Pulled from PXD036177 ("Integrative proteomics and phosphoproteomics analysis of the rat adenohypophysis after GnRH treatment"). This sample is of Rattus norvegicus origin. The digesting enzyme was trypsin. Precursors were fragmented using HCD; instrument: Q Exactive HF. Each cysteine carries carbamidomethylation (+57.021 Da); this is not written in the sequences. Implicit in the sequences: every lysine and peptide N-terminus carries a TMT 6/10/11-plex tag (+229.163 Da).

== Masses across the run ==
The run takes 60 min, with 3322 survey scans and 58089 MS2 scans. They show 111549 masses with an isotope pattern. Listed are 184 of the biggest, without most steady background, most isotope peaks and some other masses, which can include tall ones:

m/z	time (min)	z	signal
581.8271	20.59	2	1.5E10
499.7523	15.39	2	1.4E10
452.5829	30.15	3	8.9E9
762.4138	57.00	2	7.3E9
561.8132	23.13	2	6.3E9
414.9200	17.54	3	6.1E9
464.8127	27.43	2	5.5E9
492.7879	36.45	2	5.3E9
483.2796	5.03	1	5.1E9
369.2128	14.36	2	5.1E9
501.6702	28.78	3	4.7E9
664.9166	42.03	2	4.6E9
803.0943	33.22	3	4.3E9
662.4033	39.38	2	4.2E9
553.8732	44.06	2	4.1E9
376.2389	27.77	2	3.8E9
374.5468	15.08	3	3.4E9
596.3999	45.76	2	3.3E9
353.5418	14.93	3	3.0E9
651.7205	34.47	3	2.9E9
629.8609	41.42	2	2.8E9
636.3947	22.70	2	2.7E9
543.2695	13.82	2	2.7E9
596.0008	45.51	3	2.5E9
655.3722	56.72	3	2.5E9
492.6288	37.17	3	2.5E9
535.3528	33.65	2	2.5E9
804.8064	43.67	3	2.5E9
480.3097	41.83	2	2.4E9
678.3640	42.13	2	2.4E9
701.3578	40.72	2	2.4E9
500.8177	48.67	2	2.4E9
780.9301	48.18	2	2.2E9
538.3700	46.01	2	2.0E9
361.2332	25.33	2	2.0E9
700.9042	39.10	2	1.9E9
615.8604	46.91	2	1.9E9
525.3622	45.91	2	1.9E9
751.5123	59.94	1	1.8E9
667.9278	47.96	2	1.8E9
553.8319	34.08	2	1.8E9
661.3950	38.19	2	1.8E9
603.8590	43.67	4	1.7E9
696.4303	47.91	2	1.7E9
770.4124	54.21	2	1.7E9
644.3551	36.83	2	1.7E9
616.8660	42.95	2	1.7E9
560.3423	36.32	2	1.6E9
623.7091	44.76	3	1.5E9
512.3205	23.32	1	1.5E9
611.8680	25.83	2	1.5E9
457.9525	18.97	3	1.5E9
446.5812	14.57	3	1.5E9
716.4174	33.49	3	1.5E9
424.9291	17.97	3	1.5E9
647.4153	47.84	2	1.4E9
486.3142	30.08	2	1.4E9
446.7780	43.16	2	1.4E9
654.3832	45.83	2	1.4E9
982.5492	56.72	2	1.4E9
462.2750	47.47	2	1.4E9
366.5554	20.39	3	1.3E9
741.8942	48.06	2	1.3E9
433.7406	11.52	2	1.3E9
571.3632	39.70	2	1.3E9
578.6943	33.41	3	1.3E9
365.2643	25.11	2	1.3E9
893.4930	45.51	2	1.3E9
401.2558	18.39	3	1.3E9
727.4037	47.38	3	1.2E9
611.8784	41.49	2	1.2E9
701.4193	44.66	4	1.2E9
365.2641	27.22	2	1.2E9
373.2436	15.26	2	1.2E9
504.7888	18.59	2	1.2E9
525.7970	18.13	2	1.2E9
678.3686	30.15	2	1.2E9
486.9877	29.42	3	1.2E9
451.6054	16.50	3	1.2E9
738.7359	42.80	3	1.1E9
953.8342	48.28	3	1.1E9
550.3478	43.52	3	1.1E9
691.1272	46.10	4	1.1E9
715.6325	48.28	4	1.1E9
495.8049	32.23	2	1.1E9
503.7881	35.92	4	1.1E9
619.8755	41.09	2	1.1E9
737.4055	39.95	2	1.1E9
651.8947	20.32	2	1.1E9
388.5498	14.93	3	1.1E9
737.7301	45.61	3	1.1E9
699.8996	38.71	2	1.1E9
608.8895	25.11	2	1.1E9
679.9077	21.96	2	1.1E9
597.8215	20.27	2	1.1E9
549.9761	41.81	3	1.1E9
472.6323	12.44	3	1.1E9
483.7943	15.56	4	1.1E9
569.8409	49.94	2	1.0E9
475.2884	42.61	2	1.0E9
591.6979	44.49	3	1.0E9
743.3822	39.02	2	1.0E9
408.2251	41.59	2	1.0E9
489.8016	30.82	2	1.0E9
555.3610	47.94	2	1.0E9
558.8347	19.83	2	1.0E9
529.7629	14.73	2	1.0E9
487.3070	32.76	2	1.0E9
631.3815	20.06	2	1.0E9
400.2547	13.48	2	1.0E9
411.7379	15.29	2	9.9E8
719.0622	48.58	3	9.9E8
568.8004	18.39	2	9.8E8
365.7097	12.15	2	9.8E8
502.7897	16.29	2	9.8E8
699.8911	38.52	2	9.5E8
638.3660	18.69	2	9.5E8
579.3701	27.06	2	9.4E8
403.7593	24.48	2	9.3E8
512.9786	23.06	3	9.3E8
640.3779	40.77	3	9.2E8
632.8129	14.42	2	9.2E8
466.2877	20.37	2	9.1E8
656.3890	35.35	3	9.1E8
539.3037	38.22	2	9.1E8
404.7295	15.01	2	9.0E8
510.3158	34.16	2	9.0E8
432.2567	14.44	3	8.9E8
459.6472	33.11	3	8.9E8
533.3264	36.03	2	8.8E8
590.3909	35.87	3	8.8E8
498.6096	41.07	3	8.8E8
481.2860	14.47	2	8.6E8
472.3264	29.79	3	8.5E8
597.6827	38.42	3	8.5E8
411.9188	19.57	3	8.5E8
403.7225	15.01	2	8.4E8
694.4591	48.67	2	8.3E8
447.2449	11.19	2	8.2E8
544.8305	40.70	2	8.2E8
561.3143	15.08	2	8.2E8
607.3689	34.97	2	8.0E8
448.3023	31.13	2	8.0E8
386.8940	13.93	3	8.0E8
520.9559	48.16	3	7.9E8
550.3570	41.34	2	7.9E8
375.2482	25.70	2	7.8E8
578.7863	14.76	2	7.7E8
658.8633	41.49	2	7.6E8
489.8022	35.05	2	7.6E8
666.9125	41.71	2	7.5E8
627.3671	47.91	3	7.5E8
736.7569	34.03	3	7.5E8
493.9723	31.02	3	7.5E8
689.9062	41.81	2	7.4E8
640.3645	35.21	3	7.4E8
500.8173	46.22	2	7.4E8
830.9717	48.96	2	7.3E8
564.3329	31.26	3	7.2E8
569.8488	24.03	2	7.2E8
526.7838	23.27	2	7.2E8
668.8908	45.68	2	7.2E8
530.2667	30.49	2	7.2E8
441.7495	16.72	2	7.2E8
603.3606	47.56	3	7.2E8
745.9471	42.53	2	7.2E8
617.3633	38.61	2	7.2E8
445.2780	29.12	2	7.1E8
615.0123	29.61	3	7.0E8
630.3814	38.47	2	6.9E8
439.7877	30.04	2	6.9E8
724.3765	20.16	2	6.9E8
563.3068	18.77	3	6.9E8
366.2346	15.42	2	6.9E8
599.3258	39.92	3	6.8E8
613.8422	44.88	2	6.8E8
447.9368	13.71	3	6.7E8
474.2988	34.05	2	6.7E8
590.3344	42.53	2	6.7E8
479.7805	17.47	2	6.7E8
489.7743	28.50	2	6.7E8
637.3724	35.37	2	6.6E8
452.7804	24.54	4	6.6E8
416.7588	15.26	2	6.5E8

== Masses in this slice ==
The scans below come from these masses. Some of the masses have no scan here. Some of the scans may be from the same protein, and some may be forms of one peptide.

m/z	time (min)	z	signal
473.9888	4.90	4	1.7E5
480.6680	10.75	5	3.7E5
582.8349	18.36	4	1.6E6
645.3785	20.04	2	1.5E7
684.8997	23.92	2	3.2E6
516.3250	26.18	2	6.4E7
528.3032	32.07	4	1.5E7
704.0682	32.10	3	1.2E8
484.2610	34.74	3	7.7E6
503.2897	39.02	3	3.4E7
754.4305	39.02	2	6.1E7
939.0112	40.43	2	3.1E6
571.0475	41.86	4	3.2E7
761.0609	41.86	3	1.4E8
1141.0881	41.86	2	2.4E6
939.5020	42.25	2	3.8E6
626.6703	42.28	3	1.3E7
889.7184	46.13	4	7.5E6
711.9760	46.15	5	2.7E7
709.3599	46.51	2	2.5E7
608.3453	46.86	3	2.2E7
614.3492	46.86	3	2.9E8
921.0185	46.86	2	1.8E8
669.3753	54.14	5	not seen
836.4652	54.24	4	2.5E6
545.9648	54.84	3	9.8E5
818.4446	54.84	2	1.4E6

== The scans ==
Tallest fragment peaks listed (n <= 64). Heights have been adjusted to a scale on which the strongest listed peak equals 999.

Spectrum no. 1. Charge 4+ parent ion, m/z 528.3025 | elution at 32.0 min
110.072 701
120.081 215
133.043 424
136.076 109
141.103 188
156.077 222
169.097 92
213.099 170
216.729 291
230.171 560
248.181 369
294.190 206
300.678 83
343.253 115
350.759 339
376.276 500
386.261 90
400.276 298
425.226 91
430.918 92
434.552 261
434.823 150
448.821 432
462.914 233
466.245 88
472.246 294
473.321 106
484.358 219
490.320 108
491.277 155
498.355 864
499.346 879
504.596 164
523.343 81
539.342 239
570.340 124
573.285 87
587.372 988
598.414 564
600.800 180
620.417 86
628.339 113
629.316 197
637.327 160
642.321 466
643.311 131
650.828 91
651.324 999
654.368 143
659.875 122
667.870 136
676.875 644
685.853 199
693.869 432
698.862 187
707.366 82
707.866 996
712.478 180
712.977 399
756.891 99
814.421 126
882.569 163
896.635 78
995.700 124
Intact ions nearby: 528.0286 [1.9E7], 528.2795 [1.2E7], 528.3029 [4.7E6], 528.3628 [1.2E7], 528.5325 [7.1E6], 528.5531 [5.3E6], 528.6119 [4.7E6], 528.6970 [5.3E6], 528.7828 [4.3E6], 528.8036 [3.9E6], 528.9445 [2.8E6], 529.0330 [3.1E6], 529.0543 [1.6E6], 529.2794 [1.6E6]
ID: AVVVCPKDEDYK (0.99)
Protein: Heterogeneous nuclear ribonucleoprotein U (Hnrnpu, Q6IMY8)
Fragment assignments: 376.276 is y1 | 539.342 is y2 | 654.368 is y3 | 676.875 is y7^2 | 756.891 is y8^2 | 400.276 is b2 | 499.346 is b3 | 598.414 is b4 | 667.870 is y7-18^2 | 814.421 is PKDED internal | 133.043 is Imm-C(cam) | 136.076 is Imm-Y | 230.171 is intact tag
Another precursor seems to contribute: IKPVVPNK [z=3] - 490.320 is y2 | 587.372 is y3 | 882.569 is y6 | 896.635 is b4 | 995.700 is b5

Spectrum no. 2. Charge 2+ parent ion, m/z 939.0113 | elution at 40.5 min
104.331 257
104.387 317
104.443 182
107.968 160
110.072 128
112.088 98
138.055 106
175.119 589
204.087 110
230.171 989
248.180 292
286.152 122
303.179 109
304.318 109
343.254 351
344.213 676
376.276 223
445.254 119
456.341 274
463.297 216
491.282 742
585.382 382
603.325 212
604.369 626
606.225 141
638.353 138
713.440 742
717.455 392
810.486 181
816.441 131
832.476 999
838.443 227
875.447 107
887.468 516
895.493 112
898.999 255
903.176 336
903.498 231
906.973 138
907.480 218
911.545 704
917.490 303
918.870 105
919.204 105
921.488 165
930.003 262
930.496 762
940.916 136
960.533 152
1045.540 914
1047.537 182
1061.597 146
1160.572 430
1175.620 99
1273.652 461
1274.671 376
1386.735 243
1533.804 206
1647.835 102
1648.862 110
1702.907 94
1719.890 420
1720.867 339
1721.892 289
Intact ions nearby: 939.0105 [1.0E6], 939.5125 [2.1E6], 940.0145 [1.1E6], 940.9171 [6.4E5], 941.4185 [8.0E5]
ID: NFILDQTNVSAAAQR (0.99)
Protein: Heterogeneous nuclear ribonucleoprotein U (Hnrnpu, Q6IMY8)
Fragment assignments: 175.119 is y1 | 303.179 is y2 | 445.254 is y4 | 603.325 is y6 | 816.441 is y8 | 917.490 is y9 | 1045.540 is y10 | 1160.572 is y11 | 1273.652 is y12 | 1386.735 is y13 | 1533.804 is y14 | 344.213 is b1 | 491.282 is b2 | 604.369 is b3 | 717.455 is b4 | 832.476 is b5 | 960.533 is b6 | 1061.597 is b7 | 1175.620 is b8 | 1274.671 is b9 | 1702.907 is b14 | 286.152 is y2-17 | 930.003 is precursor-18^2 | 930.496 is precursor-17^2 | 112.088 is Imm-R-17 | 230.171 is intact tag

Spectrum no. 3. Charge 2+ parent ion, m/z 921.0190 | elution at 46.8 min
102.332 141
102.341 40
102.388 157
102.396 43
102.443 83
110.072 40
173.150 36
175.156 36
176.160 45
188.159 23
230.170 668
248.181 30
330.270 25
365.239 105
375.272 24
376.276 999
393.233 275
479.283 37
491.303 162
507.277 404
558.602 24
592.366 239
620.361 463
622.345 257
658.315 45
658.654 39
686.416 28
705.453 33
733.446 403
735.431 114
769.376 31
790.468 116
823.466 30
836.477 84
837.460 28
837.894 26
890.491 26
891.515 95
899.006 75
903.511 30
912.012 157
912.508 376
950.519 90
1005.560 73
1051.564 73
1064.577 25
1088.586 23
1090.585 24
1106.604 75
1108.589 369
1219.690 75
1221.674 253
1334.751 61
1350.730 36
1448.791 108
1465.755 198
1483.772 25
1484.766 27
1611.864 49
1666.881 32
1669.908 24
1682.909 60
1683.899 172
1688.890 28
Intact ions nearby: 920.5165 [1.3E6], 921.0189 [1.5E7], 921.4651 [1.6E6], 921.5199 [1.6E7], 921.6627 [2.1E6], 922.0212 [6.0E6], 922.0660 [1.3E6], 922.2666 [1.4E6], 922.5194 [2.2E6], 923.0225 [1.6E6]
ID: YNILGTNTIMDK (0.99)
Protein: Heterogeneous nuclear ribonucleoprotein U (Hnrnpu, Q6IMY8)
Fragment assignments: 376.276 is y1 | 491.303 is y2 | 622.345 is y3 | 735.431 is y4 | 836.477 is y5 | 950.519 is y6 | 1051.564 is y7 | 1108.589 is y8 | 1221.674 is y9 | 1334.751 is y10 | 1448.791 is y11 | 393.233 is b1 | 507.277 is b2 | 620.361 is b3 | 733.446 is b4 | 790.468 is b5 | 891.515 is b6 | 1005.560 is b7 | 1106.604 is b8 | 1219.690 is b9 | 1350.730 is b10 | 1465.755 is b11 | 1090.585 is y8-18 | 1088.586 is b8-18 | 365.239 is a1 | 479.283 is a2 | 592.366 is a3 | 705.453 is a4 | 912.012 is precursor-18^2 | 912.508 is precursor-17^2 | 230.170 is intact tag

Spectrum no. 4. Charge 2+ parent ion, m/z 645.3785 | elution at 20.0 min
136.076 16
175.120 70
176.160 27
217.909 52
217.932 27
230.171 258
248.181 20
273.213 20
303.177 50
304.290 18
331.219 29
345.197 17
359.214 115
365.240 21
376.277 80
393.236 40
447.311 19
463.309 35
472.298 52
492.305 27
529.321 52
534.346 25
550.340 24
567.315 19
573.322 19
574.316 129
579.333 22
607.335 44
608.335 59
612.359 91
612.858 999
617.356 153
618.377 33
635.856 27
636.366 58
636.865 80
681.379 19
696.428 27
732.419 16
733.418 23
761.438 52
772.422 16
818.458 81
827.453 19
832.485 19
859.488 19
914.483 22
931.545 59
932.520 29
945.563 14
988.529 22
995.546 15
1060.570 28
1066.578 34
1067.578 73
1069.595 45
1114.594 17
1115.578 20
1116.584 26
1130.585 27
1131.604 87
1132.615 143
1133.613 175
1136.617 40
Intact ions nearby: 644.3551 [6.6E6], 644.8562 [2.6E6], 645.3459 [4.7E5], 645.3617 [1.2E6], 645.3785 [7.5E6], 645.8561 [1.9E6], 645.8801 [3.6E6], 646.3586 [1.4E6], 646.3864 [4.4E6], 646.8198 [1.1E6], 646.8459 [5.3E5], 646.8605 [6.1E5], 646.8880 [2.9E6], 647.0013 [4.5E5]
ID: ELGPNSSK (0.99)
Protein: Calpain-1 catalytic subunit (Capn1, P97571)
Fragment assignments: 376.277 is y1 | 463.309 is y2 | 550.340 is y3 | 761.438 is y5 | 818.458 is y6 | 931.545 is y7 | 359.214 is b1 | 472.298 is b2 | 529.321 is b3 | 827.453 is b6 | 914.483 is b7 | 331.219 is a1 | 636.865 is precursor-17^2 | 230.171 is intact tag

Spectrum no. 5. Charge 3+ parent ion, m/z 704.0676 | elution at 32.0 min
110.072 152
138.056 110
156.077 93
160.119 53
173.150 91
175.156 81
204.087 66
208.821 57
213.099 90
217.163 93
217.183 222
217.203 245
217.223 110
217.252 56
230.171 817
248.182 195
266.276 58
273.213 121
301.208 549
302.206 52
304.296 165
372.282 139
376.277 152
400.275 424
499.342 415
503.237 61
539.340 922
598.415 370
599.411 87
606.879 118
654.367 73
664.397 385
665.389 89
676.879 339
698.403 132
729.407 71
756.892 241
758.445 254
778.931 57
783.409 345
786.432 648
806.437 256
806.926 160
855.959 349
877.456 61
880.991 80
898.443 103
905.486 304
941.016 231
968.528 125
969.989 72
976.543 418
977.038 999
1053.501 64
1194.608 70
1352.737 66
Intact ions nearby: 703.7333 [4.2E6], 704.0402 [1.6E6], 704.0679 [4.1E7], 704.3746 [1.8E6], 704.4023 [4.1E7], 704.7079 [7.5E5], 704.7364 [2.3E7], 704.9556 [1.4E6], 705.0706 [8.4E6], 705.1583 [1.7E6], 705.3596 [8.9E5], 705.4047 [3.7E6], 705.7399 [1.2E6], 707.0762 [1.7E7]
Same neutral mass as scan 1, in a different charge state and at about the same time. Recurring here: that scan's b2, b3, b4, y1, y2, y3, y7^2 and y8^2.
ID: AVVVCPKDEDYK (0.99)
Protein: Heterogeneous nuclear ribonucleoprotein U (Hnrnpu, Q6IMY8)
Fragment assignments: 376.277 is y1 | 539.340 is y2 | 654.367 is y3 | 783.409 is y4 | 898.443 is y5 | 1352.737 is y7 | 676.879 is y7^2 | 756.892 is y8^2 | 806.437 is y9^2 | 855.959 is y10^2 | 905.486 is y11^2 | 301.208 is b1 | 400.275 is b2 | 499.342 is b3 | 598.415 is b4 | 758.445 is b5 | 606.879 is b7^2 | 664.397 is b8^2 | 786.432 is b10^2 | 273.213 is a1 | 372.282 is a2 | 698.403 is precursor-17^3 | 230.171 is intact tag

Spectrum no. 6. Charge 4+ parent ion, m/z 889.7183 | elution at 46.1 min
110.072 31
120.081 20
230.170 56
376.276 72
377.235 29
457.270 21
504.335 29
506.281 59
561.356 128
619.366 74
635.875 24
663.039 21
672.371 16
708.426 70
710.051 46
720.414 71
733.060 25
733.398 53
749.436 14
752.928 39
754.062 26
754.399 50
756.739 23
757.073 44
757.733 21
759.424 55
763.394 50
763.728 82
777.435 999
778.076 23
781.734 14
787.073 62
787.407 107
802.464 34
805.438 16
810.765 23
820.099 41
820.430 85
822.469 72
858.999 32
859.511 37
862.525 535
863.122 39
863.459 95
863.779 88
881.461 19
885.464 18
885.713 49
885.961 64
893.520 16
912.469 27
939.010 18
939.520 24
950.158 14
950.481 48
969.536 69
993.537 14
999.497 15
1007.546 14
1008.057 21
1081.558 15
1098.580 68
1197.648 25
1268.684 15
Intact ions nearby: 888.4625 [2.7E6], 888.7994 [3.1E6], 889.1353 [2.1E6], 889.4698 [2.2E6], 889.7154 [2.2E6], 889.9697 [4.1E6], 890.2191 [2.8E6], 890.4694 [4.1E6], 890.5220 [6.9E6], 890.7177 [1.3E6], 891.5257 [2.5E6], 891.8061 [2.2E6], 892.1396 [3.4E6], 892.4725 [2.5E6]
ID: EVLADRPLFPHVLCHNCAVEFNFGQK (0.99)
Protein: Heterogeneous nuclear ribonucleoprotein U (Hnrnpu, Q6IMY8)
Fragment assignments: 376.276 is y1 | 504.335 is y2 | 561.356 is y3 | 708.426 is y4 | 822.469 is y5 | 969.536 is y6 | 1098.580 is y7 | 1197.648 is y8 | 1268.684 is y9 | 457.270 is b6^2 | 635.875 is b9^2 | 752.928 is b11^2 | 802.464 is b12^2 | 858.999 is b13^2 | 1007.546 is b15^2 | 710.051 is b16^3 | 763.394 is b17^3 | 787.073 is b18^3 | 820.099 is b19^3 | 805.438 is y5-17 | 1081.558 is y7-17 | 885.464 is precursor-17^4 | 110.072 is Imm-H | 120.081 is Imm-F | 230.170 is intact tag | 763.728 is b17^3+i | 787.407 is b18^3+i | 820.430 is b19^3+i | 885.713 is precursor-17^4+i | 885.961 is precursor-17^4+2i | 1008.057 is b15^2+i

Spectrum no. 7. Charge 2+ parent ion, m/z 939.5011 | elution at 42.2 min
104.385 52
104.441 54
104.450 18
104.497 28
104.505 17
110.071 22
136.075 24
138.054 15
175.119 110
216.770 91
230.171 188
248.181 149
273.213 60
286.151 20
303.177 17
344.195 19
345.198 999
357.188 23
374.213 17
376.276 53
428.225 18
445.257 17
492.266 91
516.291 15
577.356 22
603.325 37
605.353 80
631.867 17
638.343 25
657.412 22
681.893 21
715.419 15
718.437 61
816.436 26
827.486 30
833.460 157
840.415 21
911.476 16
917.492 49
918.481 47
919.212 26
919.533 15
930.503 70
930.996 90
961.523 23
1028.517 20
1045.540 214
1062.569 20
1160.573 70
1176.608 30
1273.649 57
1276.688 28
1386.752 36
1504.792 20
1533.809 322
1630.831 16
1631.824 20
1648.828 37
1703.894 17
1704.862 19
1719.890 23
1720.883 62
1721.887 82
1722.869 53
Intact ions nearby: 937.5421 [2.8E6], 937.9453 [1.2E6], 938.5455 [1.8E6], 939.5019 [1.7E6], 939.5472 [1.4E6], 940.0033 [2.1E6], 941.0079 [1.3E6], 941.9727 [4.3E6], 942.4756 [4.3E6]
Relative to scan 2, this peptide measures about 0.98 Da heavier. Shared peaks include that scan's y6, y8, y9, y10, y11, y12, y13 and y14. Moved by the same mass: scan 2's b1 to 345.198, b2 to 492.266, b3 to 605.353, b4 to 718.437, b5 to 833.460.
ID: N(+0.98)FILDQTNVSAAAQR (0.99)
Protein: Heterogeneous nuclear ribonucleoprotein U (Hnrnpu, Q6IMY8)
Fragment assignments: 175.119 is y1 | 303.177 is y2 | 374.213 is y3 | 445.257 is y4 | 516.291 is y5 | 603.325 is y6 | 816.436 is y8 | 917.492 is y9 | 1045.540 is y10 | 1160.573 is y11 | 1273.649 is y12 | 1386.752 is y13 | 1533.809 is y14 | 345.198 is b1 | 492.266 is b2 | 605.353 is b3 | 718.437 is b4 | 833.460 is b5 | 961.523 is b6 | 1062.569 is b7 | 1176.608 is b8 | 1504.792 is b12 | 1703.894 is b14 | 286.151 is y2-17 | 357.188 is y3-17 | 428.225 is y4-17 | 1028.517 is y10-17 | 577.356 is a3 | 930.503 is precursor-18^2 | 930.996 is precursor-17^2 | 230.171 is intact tag

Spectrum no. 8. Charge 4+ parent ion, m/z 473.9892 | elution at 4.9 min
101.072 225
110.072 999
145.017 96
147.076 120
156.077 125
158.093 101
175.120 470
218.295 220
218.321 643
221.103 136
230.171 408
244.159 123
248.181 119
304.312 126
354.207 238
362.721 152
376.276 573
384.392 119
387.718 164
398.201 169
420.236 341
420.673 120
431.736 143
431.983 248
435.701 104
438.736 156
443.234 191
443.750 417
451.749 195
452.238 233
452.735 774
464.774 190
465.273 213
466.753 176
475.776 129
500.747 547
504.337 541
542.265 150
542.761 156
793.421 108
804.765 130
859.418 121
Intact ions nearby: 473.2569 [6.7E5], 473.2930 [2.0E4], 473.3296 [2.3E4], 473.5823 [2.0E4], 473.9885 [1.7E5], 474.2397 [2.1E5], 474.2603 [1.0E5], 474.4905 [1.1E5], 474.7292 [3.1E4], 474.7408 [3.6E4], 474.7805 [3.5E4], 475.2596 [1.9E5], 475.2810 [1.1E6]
ID: no confident match

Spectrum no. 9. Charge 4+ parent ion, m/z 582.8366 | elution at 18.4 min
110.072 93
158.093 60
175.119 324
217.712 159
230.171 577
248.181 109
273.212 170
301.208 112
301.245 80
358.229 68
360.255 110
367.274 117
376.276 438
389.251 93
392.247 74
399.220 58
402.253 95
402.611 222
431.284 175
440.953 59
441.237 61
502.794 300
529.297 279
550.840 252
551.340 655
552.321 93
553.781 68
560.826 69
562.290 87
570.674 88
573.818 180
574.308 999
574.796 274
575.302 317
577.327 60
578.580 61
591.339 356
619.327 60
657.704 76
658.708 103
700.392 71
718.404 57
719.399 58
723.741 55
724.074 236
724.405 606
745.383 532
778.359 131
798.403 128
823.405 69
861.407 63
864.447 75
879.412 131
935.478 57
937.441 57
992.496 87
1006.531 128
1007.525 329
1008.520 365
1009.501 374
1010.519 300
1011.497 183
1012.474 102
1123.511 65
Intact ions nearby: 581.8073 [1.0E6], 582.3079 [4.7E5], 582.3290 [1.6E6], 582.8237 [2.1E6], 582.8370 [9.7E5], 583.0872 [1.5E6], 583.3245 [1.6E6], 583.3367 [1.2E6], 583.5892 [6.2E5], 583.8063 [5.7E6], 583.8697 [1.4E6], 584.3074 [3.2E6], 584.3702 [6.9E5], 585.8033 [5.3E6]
ID: QSSSPYEDKDKK (0.90)
Protein: Serine/arginine repetitive matrix 2 (Srrm2, A0A8I6A2Y2)
Fragment assignments: 376.276 is y1 | 367.274 is y2^2 | 402.611 is y4^3 | 440.953 is y5^3 | 570.674 is y8^3 | 657.704 is y11^3 | 358.229 is b1 | 619.327 is b4 | 1123.511 is b8 | 798.403 is b10^2 | 578.580 is precursor-17^4 | 230.171 is intact tag
Another precursor seems to contribute: NSMSETLR [z=2] - 175.119 is y1 | 389.251 is y3 | 562.290 is b3 | 778.359 is b5 | 879.412 is b6 | 992.496 is b7

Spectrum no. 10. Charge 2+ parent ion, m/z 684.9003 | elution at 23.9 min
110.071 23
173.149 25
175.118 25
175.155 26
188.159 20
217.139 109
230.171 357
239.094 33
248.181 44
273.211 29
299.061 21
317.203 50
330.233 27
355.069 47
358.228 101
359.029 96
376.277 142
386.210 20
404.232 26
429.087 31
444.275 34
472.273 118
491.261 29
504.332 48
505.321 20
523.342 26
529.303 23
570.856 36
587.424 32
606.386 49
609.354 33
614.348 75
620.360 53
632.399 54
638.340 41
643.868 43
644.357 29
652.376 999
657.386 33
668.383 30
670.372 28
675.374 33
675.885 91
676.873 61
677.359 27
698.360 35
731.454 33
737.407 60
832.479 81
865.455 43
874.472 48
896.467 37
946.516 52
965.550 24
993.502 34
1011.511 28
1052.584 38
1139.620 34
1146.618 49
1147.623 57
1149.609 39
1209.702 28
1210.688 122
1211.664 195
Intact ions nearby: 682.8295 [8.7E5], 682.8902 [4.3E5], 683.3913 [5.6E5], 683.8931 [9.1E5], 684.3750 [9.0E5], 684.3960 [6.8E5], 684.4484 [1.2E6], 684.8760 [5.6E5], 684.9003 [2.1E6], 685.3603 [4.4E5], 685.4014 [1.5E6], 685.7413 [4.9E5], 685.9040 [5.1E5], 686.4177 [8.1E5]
ID: SSSFVQQK (0.99)
Protein: Serine/arginine repetitive matrix 2 (Srrm2, A0A8I6A2Y2)
Fragment assignments: 376.277 is y1 | 504.332 is y2 | 632.399 is y3 | 731.454 is y4 | 965.550 is y6 | 1052.584 is y7 | 317.203 is b1 | 404.232 is b2 | 491.261 is b3 | 638.340 is b4 | 737.407 is b5 | 865.455 is b6 | 993.502 is b7 | 675.885 is precursor-18^2 | 230.171 is intact tag

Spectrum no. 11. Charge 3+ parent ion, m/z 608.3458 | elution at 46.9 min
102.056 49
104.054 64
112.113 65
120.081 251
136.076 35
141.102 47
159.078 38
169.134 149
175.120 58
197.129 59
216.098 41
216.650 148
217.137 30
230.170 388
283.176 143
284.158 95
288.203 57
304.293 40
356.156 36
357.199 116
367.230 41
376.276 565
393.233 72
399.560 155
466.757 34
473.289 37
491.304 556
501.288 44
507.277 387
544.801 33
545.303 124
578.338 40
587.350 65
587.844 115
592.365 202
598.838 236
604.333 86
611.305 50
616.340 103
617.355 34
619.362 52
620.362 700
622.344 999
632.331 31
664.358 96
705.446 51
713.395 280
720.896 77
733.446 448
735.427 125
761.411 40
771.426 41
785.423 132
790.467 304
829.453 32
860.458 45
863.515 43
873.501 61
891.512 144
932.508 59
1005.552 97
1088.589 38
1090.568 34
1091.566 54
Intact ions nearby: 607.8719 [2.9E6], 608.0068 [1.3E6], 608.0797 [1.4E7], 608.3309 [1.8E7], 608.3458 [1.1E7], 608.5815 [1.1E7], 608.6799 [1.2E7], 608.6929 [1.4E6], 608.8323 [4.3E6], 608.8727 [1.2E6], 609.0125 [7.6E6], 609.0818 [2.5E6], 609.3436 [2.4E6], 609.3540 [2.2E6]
Compared with scan 3, the neutral mass is about 18.01 Da lighter. Shared peaks include that scan's b4, b5, b6, b7, y1, y2, y3 and y4. Moved by the same mass: scan 3's b8 to 1088.589, y6 to 932.508, y8 to 1090.568.
ID: YNILGTNT(-18.01)IMDK (0.90)
Protein: Heterogeneous nuclear ribonucleoprotein U (Hnrnpu, Q6IMY8)
Fragment assignments: 376.276 is y1 | 491.304 is y2 | 622.344 is y3 | 735.427 is y4 | 932.508 is y6 | 466.757 is y6^2 | 1090.568 is y8 | 393.233 is b1 | 507.277 is b2 | 620.362 is b3 | 733.446 is b4 | 790.467 is b5 | 891.512 is b6 | 1005.552 is b7 | 1088.589 is b8 | 473.289 is y2-18 | 604.333 is y3-18 | 873.501 is b6-18 | 592.365 is a3 | 705.446 is a4 | 863.515 is a6 | 159.078 is GT internal | 169.134 is T(-18.01)I-28 internal | 197.129 is T(-18.01)I internal | 216.098 is TN internal | 356.156 is GTNT(-18.01) internal | 104.054 is Imm-M | 136.076 is Imm-Y | 230.170 is intact tag

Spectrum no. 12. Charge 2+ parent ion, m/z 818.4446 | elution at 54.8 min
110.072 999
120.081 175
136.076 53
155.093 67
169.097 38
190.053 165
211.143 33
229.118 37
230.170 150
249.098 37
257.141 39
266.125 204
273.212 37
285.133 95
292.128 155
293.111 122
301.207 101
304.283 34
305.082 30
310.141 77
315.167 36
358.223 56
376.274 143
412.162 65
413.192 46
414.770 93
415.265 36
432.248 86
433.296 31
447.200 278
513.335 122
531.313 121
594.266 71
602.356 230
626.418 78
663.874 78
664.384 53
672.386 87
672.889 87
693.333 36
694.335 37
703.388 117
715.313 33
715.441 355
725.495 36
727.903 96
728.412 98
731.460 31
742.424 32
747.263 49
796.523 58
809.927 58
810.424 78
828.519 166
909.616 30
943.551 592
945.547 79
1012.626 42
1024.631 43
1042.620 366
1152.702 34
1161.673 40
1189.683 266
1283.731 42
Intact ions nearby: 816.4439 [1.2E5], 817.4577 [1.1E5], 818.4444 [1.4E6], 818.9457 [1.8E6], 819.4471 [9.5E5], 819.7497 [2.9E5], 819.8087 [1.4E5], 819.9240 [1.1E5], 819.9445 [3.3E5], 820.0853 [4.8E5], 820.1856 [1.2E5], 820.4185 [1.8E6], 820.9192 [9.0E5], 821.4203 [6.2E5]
ID: AMVALIDVFHQY (0.99)
Protein: Protein S100-B (S100b, P04631)
Fragment assignments: 310.141 is y2 | 447.200 is y3 | 594.266 is y4 | 693.333 is y5 | 301.207 is b1 | 432.248 is b2 | 531.313 is b3 | 602.356 is b4 | 715.441 is b5 | 828.519 is b6 | 943.551 is b7 | 1042.620 is b8 | 1189.683 is b9 | 663.874 is b10^2 | 727.903 is b11^2 | 292.128 is y2-18 | 293.111 is y2-17 | 273.212 is a1 | 809.927 is precursor-17^2 | 229.118 is ID internal | 257.141 is FH-28 internal | 266.125 is HQ internal | 285.133 is FH internal | 413.192 is FHQ internal | 110.072 is Imm-H | 120.081 is Imm-F | 136.076 is Imm-Y | 230.170 is intact tag | 810.424 is precursor-17^2+i

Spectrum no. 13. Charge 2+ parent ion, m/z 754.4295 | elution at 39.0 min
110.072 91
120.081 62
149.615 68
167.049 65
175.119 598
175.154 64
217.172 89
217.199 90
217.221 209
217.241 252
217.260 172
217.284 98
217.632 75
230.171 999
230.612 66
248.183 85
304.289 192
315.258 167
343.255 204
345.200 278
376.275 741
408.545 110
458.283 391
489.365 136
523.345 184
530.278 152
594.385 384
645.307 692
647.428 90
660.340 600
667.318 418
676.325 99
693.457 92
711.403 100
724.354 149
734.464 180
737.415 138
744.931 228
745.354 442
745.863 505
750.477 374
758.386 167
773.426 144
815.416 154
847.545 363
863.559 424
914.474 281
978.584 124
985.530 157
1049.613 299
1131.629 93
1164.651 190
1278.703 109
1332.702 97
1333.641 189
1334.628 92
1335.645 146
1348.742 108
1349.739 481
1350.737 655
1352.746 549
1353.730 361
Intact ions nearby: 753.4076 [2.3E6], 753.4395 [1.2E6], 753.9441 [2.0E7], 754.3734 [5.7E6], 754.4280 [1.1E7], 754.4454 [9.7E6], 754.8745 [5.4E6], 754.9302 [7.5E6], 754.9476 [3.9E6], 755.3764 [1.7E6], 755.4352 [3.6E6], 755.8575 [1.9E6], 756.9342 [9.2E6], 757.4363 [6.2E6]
ID: N(+0.98)GQDLGVAFK (0.95)
Protein: Heterogeneous nuclear ribonucleoprotein U (Hnrnpu, Q6IMY8)
Fragment assignments: 376.275 is y1 | 523.345 is y2 | 594.385 is y3 | 693.457 is y4 | 750.477 is y5 | 863.559 is y6 | 978.584 is y7 | 345.200 is b1 | 530.278 is b3 | 645.307 is b4 | 758.386 is b5 | 815.416 is b6 | 914.474 is b7 | 985.530 is b8 | 120.081 is Imm-F | 230.171 is intact tag

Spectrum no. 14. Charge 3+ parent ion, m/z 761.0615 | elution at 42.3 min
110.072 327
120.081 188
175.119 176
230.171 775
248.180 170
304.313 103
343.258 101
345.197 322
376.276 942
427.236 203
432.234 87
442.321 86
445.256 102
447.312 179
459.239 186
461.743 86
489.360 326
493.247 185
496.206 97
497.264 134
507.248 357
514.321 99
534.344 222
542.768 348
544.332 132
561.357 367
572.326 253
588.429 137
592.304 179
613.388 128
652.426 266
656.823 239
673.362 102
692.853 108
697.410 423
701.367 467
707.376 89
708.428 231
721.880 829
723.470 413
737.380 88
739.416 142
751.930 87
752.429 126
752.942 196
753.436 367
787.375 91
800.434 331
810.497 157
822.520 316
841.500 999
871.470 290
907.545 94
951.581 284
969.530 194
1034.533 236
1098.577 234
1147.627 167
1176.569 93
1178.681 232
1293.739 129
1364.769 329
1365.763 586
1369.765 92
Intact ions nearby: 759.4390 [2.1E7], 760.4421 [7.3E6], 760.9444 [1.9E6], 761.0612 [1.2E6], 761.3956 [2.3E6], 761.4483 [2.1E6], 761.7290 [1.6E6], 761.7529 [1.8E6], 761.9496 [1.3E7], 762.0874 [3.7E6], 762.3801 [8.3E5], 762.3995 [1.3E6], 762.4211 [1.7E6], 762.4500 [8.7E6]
Compared with scan 6, the neutral mass is about 1274.68 Da lighter. The peaks in common include that scan's y1, y3, y4, y6 and y7.
ID: VLCHNCAVEFNFGQK (0.99)
Protein: Heterogeneous nuclear ribonucleoprotein U (Hnrnpu, Q6IMY8)
Fragment assignments: 376.276 is y1 | 561.357 is y3 | 708.428 is y4 | 969.530 is y6 | 1098.577 is y7 | 442.321 is b2 | 739.416 is b4 | 427.236 is b5^2 | 507.248 is b6^2 | 542.768 is b7^2 | 592.304 is b8^2 | 656.823 is b9^2 | 787.375 is b11^2 | 544.332 is y3-17 | 110.072 is Imm-H | 120.081 is Imm-F | 230.171 is intact tag

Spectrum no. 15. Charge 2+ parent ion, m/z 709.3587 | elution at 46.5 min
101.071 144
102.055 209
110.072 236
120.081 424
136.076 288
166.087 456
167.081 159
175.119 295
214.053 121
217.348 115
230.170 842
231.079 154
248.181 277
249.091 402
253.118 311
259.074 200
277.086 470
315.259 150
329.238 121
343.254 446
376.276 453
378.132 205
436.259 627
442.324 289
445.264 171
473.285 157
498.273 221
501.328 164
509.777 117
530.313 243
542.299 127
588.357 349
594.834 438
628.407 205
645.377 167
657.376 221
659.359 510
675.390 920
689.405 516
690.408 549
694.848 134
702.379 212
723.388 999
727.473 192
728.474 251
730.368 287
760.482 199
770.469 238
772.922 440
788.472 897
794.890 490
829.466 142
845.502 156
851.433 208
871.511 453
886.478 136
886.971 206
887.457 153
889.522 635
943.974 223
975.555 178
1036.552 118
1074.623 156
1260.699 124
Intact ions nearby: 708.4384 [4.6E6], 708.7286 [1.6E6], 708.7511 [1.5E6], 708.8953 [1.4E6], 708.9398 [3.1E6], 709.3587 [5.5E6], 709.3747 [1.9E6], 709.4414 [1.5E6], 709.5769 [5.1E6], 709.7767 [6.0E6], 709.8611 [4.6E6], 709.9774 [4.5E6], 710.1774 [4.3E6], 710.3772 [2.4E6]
ID: LSASSLTM(+15.99)ESF (0.99)
Protein: Heterogeneous nuclear ribonucleoprotein U (Hnrnpu, Q6IMY8)
Fragment assignments: 166.087 is y1 | 253.118 is y2 | 343.254 is b1 | 501.328 is b3 | 588.357 is b4 | 675.390 is b5 | 788.472 is b6 | 889.522 is b7 | 1036.552 is b8 | 657.376 is b5-18 | 770.469 is b6-18 | 871.511 is b7-18 | 315.259 is a1 | 760.482 is a6 | 378.132 is TM(+15.99)E internal | 102.055 is Imm-E | 120.081 is Imm-F | 230.170 is intact tag

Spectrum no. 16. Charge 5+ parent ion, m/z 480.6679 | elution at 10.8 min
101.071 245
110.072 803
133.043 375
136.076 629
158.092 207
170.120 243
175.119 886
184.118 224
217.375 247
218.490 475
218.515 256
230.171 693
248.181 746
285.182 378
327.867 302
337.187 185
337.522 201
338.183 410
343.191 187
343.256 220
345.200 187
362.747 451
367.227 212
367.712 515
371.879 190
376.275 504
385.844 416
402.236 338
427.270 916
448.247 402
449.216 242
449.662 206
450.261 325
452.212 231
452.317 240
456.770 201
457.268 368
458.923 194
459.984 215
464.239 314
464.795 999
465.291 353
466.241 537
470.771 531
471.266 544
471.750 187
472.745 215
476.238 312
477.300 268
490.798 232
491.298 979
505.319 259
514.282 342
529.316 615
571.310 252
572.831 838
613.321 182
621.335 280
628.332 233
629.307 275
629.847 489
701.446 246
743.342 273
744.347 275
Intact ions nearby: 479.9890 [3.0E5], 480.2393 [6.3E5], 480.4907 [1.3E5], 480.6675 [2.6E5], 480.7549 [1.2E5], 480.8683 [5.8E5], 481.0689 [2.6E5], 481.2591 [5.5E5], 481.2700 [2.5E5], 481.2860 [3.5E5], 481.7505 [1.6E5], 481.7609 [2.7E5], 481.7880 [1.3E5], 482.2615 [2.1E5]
ID: HKEQCNSEARPVEK (0.99)
Protein: Zinc finger HIT domain-containing protein 3 (LOC497975, A6HHM7)
Fragment assignments: 376.275 is y1 | 505.319 is y2 | 701.446 is y4 | 464.795 is y6^2 | 529.316 is y7^2 | 572.831 is y8^2 | 629.847 is y9^2 | 367.227 is b1 | 184.118 is b1^2 | 362.747 is b2^2 | 427.270 is b3^2 | 285.182 is b3^3 | 491.298 is b4^2 | 327.867 is b4^3 | 571.310 is b5^2 | 628.332 is b6^2 | 621.335 is y9-17^2 | 101.071 is Imm-Q | 110.072 is Imm-H | 133.043 is Imm-C(cam) | 230.171 is intact tag

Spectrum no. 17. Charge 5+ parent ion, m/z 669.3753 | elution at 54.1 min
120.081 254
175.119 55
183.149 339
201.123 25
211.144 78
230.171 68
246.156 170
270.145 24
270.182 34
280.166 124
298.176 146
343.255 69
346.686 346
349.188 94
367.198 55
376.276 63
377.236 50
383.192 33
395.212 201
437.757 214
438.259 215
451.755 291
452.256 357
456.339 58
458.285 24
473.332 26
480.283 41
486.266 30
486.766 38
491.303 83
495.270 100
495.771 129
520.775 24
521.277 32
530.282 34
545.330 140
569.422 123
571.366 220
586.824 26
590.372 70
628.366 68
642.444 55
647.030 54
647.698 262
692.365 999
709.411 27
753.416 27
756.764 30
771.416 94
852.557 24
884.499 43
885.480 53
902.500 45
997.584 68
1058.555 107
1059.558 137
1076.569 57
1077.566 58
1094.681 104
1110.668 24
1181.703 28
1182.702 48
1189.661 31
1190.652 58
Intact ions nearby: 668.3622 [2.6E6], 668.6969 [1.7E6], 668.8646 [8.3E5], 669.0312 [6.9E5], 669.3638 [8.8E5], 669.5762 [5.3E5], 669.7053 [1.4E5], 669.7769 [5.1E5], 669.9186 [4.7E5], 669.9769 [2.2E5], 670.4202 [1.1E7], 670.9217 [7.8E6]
ID: ELINNELSHFLEEIKEQEVVDK (0.90)
Protein: Protein S100-B (S100b, P04631)
Fragment assignments: 376.276 is y1 | 491.303 is y2 | 246.156 is y2^2 | 590.372 is y3 | 902.500 is y11^2 | 756.764 is b15^3 | 885.480 is b18^3 | 1058.555 is y7-17 | 1190.652 is b16-17^2 | 120.081 is Imm-F | 230.171 is intact tag | 1059.558 is y7-17+i

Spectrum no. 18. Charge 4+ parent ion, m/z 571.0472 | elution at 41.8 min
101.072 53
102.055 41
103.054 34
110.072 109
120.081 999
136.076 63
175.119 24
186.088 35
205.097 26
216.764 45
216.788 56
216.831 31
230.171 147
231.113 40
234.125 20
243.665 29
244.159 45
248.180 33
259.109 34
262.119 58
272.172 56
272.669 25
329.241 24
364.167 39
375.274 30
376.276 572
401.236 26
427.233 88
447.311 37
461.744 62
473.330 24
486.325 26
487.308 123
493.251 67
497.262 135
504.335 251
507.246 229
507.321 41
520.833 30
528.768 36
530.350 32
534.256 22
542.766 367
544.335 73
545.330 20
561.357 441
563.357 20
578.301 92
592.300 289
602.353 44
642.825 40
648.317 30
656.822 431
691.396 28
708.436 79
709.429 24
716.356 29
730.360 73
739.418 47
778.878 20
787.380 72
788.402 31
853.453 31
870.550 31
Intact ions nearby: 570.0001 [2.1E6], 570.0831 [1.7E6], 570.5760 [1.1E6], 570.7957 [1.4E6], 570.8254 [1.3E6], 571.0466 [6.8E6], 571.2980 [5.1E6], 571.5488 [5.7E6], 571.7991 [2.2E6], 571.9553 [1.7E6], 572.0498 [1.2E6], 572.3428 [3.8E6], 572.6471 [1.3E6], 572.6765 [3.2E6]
Same neutral mass as scan 14, at another charge. The peaks in common include that scan's b5^2, b6^2, b7^2, b8^2, b9^2, b11^2, y1 and y3.
ID: VLCHNCAVEFNFGQK (0.99)
Protein: Heterogeneous nuclear ribonucleoprotein U (Hnrnpu, Q6IMY8)
Fragment assignments: 376.276 is y1 | 504.335 is y2 | 561.357 is y3 | 329.241 is b1 | 602.353 is b3 | 739.418 is b4 | 853.453 is b5 | 427.233 is b5^2 | 507.246 is b6^2 | 542.766 is b7^2 | 592.300 is b8^2 | 656.822 is b9^2 | 730.360 is b10^2 | 787.380 is b11^2 | 486.325 is y2-18 | 487.308 is y2-17 | 244.159 is y2-17^2 | 544.335 is y3-17 | 272.669 is y3-17^2 | 691.396 is y4-17 | 534.256 is b7-17^2 | 648.317 is b9-17^2 | 186.088 is GQ internal | 205.097 is FG internal | 234.125 is FN-28 internal | 262.119 is FN internal | 101.072 is Imm-Q | 102.055 is Imm-E | 110.072 is Imm-H | 120.081 is Imm-F | 230.171 is intact tag

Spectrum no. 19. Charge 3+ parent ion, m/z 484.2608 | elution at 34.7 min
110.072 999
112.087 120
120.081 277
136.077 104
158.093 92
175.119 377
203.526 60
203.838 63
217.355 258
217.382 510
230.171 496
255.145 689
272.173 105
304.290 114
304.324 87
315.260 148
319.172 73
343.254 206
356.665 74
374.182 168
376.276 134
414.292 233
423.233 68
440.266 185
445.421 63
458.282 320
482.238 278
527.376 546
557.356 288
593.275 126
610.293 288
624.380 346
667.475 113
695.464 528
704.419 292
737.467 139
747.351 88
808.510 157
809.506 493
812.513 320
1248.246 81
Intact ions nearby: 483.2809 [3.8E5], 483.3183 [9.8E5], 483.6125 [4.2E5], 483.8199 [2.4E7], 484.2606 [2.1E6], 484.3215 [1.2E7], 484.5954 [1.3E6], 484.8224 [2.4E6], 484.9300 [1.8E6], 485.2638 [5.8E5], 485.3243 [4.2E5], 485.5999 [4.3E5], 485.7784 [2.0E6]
ID: IDVFHQYSGR (0.99)
Protein: Protein S100-B (S100b, P04631)
Fragment assignments: 175.119 is y1 | 319.172 is y3 | 482.238 is y4 | 610.293 is y5 | 747.351 is y6 | 374.182 is y6^2 | 343.254 is b1 | 458.282 is b2 | 557.356 is b3 | 704.419 is b4 | 158.093 is y1-17 | 593.275 is y5-17 | 440.266 is b2-18 | 315.260 is a1 | 110.072 is Imm-H | 112.087 is Imm-R-17 | 120.081 is Imm-F | 136.077 is Imm-Y | 230.171 is intact tag

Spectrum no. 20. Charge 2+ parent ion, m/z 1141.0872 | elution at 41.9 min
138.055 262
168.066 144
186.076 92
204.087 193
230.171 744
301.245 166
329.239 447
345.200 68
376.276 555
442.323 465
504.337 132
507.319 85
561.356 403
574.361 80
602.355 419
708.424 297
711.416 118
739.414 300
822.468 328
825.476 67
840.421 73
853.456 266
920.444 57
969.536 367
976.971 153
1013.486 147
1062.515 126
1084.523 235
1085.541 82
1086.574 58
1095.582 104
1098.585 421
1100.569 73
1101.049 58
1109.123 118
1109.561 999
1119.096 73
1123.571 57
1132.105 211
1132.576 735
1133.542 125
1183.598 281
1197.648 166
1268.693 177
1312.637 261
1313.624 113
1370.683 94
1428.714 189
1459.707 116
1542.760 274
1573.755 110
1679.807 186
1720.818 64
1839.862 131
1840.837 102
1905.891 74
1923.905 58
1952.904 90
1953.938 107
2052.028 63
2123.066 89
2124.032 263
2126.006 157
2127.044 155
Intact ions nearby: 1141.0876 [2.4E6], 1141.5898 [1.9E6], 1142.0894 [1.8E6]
The same neutral mass as scan 18, in a different charge state and at about the same time. Recurring here: scan 18's b1, b3, b4, b5, y1, y2 and y3.
ID: VLCHNCAVEFNFGQK (0.99)
Protein: Heterogeneous nuclear ribonucleoprotein U (Hnrnpu, Q6IMY8)
Fragment assignments: 376.276 is y1 | 504.337 is y2 | 561.356 is y3 | 708.424 is y4 | 822.468 is y5 | 969.536 is y6 | 1098.585 is y7 | 1197.648 is y8 | 1268.693 is y9 | 1428.714 is y10 | 1542.760 is y11 | 1679.807 is y12 | 840.421 is y12^2 | 1839.862 is y13 | 976.971 is y14^2 | 329.239 is b1 | 442.323 is b2 | 602.355 is b3 | 739.414 is b4 | 853.456 is b5 | 1013.486 is b6 | 1084.523 is b7 | 1183.598 is b8 | 1312.637 is b9 | 1459.707 is b10 | 1573.755 is b11 | 1720.818 is b12 | 1905.891 is b14 | 301.245 is a1 | 574.361 is a3 | 711.416 is a4 | 1132.576 is precursor-17^2 | 230.171 is intact tag

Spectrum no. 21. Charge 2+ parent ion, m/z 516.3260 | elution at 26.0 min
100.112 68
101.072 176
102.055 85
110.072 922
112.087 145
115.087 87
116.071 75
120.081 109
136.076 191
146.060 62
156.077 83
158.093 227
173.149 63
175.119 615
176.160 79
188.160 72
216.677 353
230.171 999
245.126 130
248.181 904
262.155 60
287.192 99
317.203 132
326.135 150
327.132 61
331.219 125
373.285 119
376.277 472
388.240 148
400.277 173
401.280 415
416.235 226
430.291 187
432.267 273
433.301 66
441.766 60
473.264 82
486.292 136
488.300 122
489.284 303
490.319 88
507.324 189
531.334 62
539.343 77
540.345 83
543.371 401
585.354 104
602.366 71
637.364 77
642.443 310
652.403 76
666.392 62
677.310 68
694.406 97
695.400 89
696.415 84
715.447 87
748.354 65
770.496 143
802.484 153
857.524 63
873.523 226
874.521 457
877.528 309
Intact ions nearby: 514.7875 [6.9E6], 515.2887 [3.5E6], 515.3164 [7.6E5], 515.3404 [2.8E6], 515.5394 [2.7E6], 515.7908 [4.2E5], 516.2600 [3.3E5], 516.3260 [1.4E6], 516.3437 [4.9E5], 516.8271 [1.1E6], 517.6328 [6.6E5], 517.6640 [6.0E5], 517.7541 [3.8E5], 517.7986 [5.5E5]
ID: SLLVQSR (0.98)
Protein: Serine/arginine repetitive matrix 2 (Srrm2, A0A8I6A2Y2)
Fragment assignments: 175.119 is y1 | 262.155 is y2 | 489.284 is y4 | 602.366 is y5 | 715.447 is y6 | 317.203 is b1 | 430.291 is b2 | 543.371 is b3 | 642.443 is b4 | 770.496 is b5 | 857.524 is b6 | 158.093 is y1-17 | 245.126 is y2-17 | 507.324 is precursor-18^2 | 101.072 is Imm-Q | 112.087 is Imm-R-17 | 230.171 is intact tag

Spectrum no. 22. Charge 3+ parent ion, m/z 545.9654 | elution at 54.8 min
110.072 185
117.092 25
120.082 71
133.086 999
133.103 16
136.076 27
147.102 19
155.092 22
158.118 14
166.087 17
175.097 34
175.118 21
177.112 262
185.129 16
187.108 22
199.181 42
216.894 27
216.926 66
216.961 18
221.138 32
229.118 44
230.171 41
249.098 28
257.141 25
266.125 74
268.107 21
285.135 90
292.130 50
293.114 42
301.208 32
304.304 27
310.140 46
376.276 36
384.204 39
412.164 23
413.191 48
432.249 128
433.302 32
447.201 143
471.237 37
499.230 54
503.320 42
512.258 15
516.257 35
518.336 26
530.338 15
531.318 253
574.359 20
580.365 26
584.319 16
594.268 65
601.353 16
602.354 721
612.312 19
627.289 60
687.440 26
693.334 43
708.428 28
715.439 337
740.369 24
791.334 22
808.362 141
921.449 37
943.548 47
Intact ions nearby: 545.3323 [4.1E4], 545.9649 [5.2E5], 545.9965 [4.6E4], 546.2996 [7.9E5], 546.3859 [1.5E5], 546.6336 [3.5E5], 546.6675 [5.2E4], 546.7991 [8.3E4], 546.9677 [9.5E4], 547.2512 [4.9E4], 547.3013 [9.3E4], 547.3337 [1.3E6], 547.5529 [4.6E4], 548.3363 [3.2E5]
Same neutral mass as scan 12, at another charge and at about the same time. Shared peaks include scan 12's b3, b4, b5, b7, y2, y3, y4 and y5.
ID: AMVALIDVFHQY (0.99)
Protein: Protein S100-B (S100b, P04631)
Fragment assignments: 310.140 is y2 | 447.201 is y3 | 594.268 is y4 | 693.334 is y5 | 808.362 is y6 | 921.449 is y7 | 301.208 is b1 | 432.249 is b2 | 531.318 is b3 | 602.354 is b4 | 715.439 is b5 | 943.548 is b7 | 292.130 is y2-18 | 293.114 is y2-17 | 791.334 is y6-17 | 503.320 is a3 | 574.359 is a4 | 687.440 is a5 | 185.129 is AL internal | 229.118 is ID internal | 257.141 is FH-28 internal | 266.125 is HQ internal | 285.135 is FH internal | 384.204 is VFH internal | 413.191 is FHQ internal | 499.230 is DVFH internal | 110.072 is Imm-H | 120.082 is Imm-F | 136.076 is Imm-Y | 230.171 is intact tag

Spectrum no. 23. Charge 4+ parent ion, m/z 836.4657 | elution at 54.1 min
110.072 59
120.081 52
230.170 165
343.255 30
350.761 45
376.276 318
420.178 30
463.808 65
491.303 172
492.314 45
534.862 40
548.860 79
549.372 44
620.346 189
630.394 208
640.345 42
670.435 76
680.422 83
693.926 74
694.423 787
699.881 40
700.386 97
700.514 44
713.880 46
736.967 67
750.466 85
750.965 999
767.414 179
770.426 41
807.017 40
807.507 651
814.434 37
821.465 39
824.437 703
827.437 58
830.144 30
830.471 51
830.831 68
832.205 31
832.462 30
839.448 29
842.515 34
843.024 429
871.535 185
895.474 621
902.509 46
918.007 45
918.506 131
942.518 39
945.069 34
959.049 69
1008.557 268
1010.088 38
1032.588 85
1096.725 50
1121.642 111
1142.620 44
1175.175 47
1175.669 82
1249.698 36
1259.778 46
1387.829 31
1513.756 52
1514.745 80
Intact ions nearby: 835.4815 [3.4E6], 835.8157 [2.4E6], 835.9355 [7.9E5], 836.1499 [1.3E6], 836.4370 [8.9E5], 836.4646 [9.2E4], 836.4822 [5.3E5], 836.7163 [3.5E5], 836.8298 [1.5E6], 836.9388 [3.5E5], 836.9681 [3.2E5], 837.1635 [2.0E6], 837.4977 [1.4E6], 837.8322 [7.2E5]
The same neutral mass as scan 17, in a different charge state and at about the same time. Shared peaks include scan 17's y1, y2 and y11^2.
ID: ELINNELSHFLEEIKEQEVVDK (0.90)
Protein: Protein S100-B (S100b, P04631)
Fragment assignments: 376.276 is y1 | 491.303 is y2 | 902.509 is y11^2 | 959.049 is y12^2 | 1032.588 is y13^2 | 942.518 is b6 | 1142.620 is b8 | 640.345 is b9^2 | 713.880 is b10^2 | 770.426 is b11^2 | 918.506 is b19^3 | 832.205 is precursor-17^4 | 110.072 is Imm-H | 120.081 is Imm-F | 230.170 is intact tag | 832.462 is precursor-17^4+i
Another precursor seems to contribute: LKPEGLYQLLAGFEDK [z=3] - 620.346 is y3 | 700.514 is b2 | 767.414 is y4 | 824.437 is y5 | 895.474 is y6 | 1008.557 is y7 | 1121.642 is y8 | 1249.698 is y9 | 1259.778 is b7 | 1387.829 is b8

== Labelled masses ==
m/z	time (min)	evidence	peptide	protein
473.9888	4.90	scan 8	unassigned	-
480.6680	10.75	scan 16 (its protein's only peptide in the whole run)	HKEQCNSEARPVEK	Zinc finger HIT domain-containing protein 3 (A6HHM7) (rests on one peptide)
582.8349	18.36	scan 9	QSSSPYEDKDKK	Srrm2
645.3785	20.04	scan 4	ELGPNSSK	Capn1
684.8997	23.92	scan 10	SSSFVQQK	Srrm2
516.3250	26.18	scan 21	SLLVQSR	Srrm2
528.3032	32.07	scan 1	AVVVCPKDEDYK	Hnrnpu
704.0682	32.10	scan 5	AVVVCPKDEDYK	Hnrnpu
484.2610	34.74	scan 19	IDVFHQYSGR	S100b
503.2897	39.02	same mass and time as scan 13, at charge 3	N(+0.98)GQDLGVAFK	Hnrnpu
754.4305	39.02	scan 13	N(+0.98)GQDLGVAFK	Hnrnpu
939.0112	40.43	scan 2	NFILDQTNVSAAAQR	Hnrnpu
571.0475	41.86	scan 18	VLCHNCAVEFNFGQK	Hnrnpu
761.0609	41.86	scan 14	VLCHNCAVEFNFGQK	Hnrnpu
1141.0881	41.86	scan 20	VLCHNCAVEFNFGQK	Hnrnpu
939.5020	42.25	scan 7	N(+0.98)FILDQTNVSAAAQR	Hnrnpu
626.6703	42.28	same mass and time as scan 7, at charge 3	N(+0.98)FILDQTNVSAAAQR	Hnrnpu
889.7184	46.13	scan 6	EVLADRPLFPHVLCHNCAVEFNFGQK	Hnrnpu
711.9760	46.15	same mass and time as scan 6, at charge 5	EVLADRPLFPHVLCHNCAVEFNFGQK	Hnrnpu
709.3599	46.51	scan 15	LSASSLTM(+15.99)ESF	Hnrnpu
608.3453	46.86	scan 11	YNILGTNT(-18.01)IMDK	Hnrnpu
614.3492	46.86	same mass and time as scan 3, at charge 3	YNILGTNTIMDK	Hnrnpu
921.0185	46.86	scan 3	YNILGTNTIMDK	Hnrnpu
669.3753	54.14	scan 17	ELINNELSHFLEEIKEQEVVDK	S100b
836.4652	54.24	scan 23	ELINNELSHFLEEIKEQEVVDK	S100b
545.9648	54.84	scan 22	AMVALIDVFHQY	S100b
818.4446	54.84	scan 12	AMVALIDVFHQY	S100b

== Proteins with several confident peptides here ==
- Scans 1, 2, 3, 5, 6, 7, 11, 13, 14, 15, 18 and 20: 7 peptides of Heterogeneous nuclear ribonucleoprotein U (Hnrnpu, Q6IMY8). These scans cover residues 280-290, 398-407, 411-436, 499-510, 550-564 and 577-588 of its 798 residues.
- Scans 9, 10 and 21: 3 peptides of Serine/arginine repetitive matrix 2 (Srrm2, A0A8I6A2Y2). These scans cover residues 329-340, 1022-1029 and 1119-1125 of its 2707 residues.
- Scans 12, 17, 19, 22 and 23: 3 peptides of Protein S100-B (S100b, P04631). These scans cover residues 7-21 and 35-56 of its 92 residues.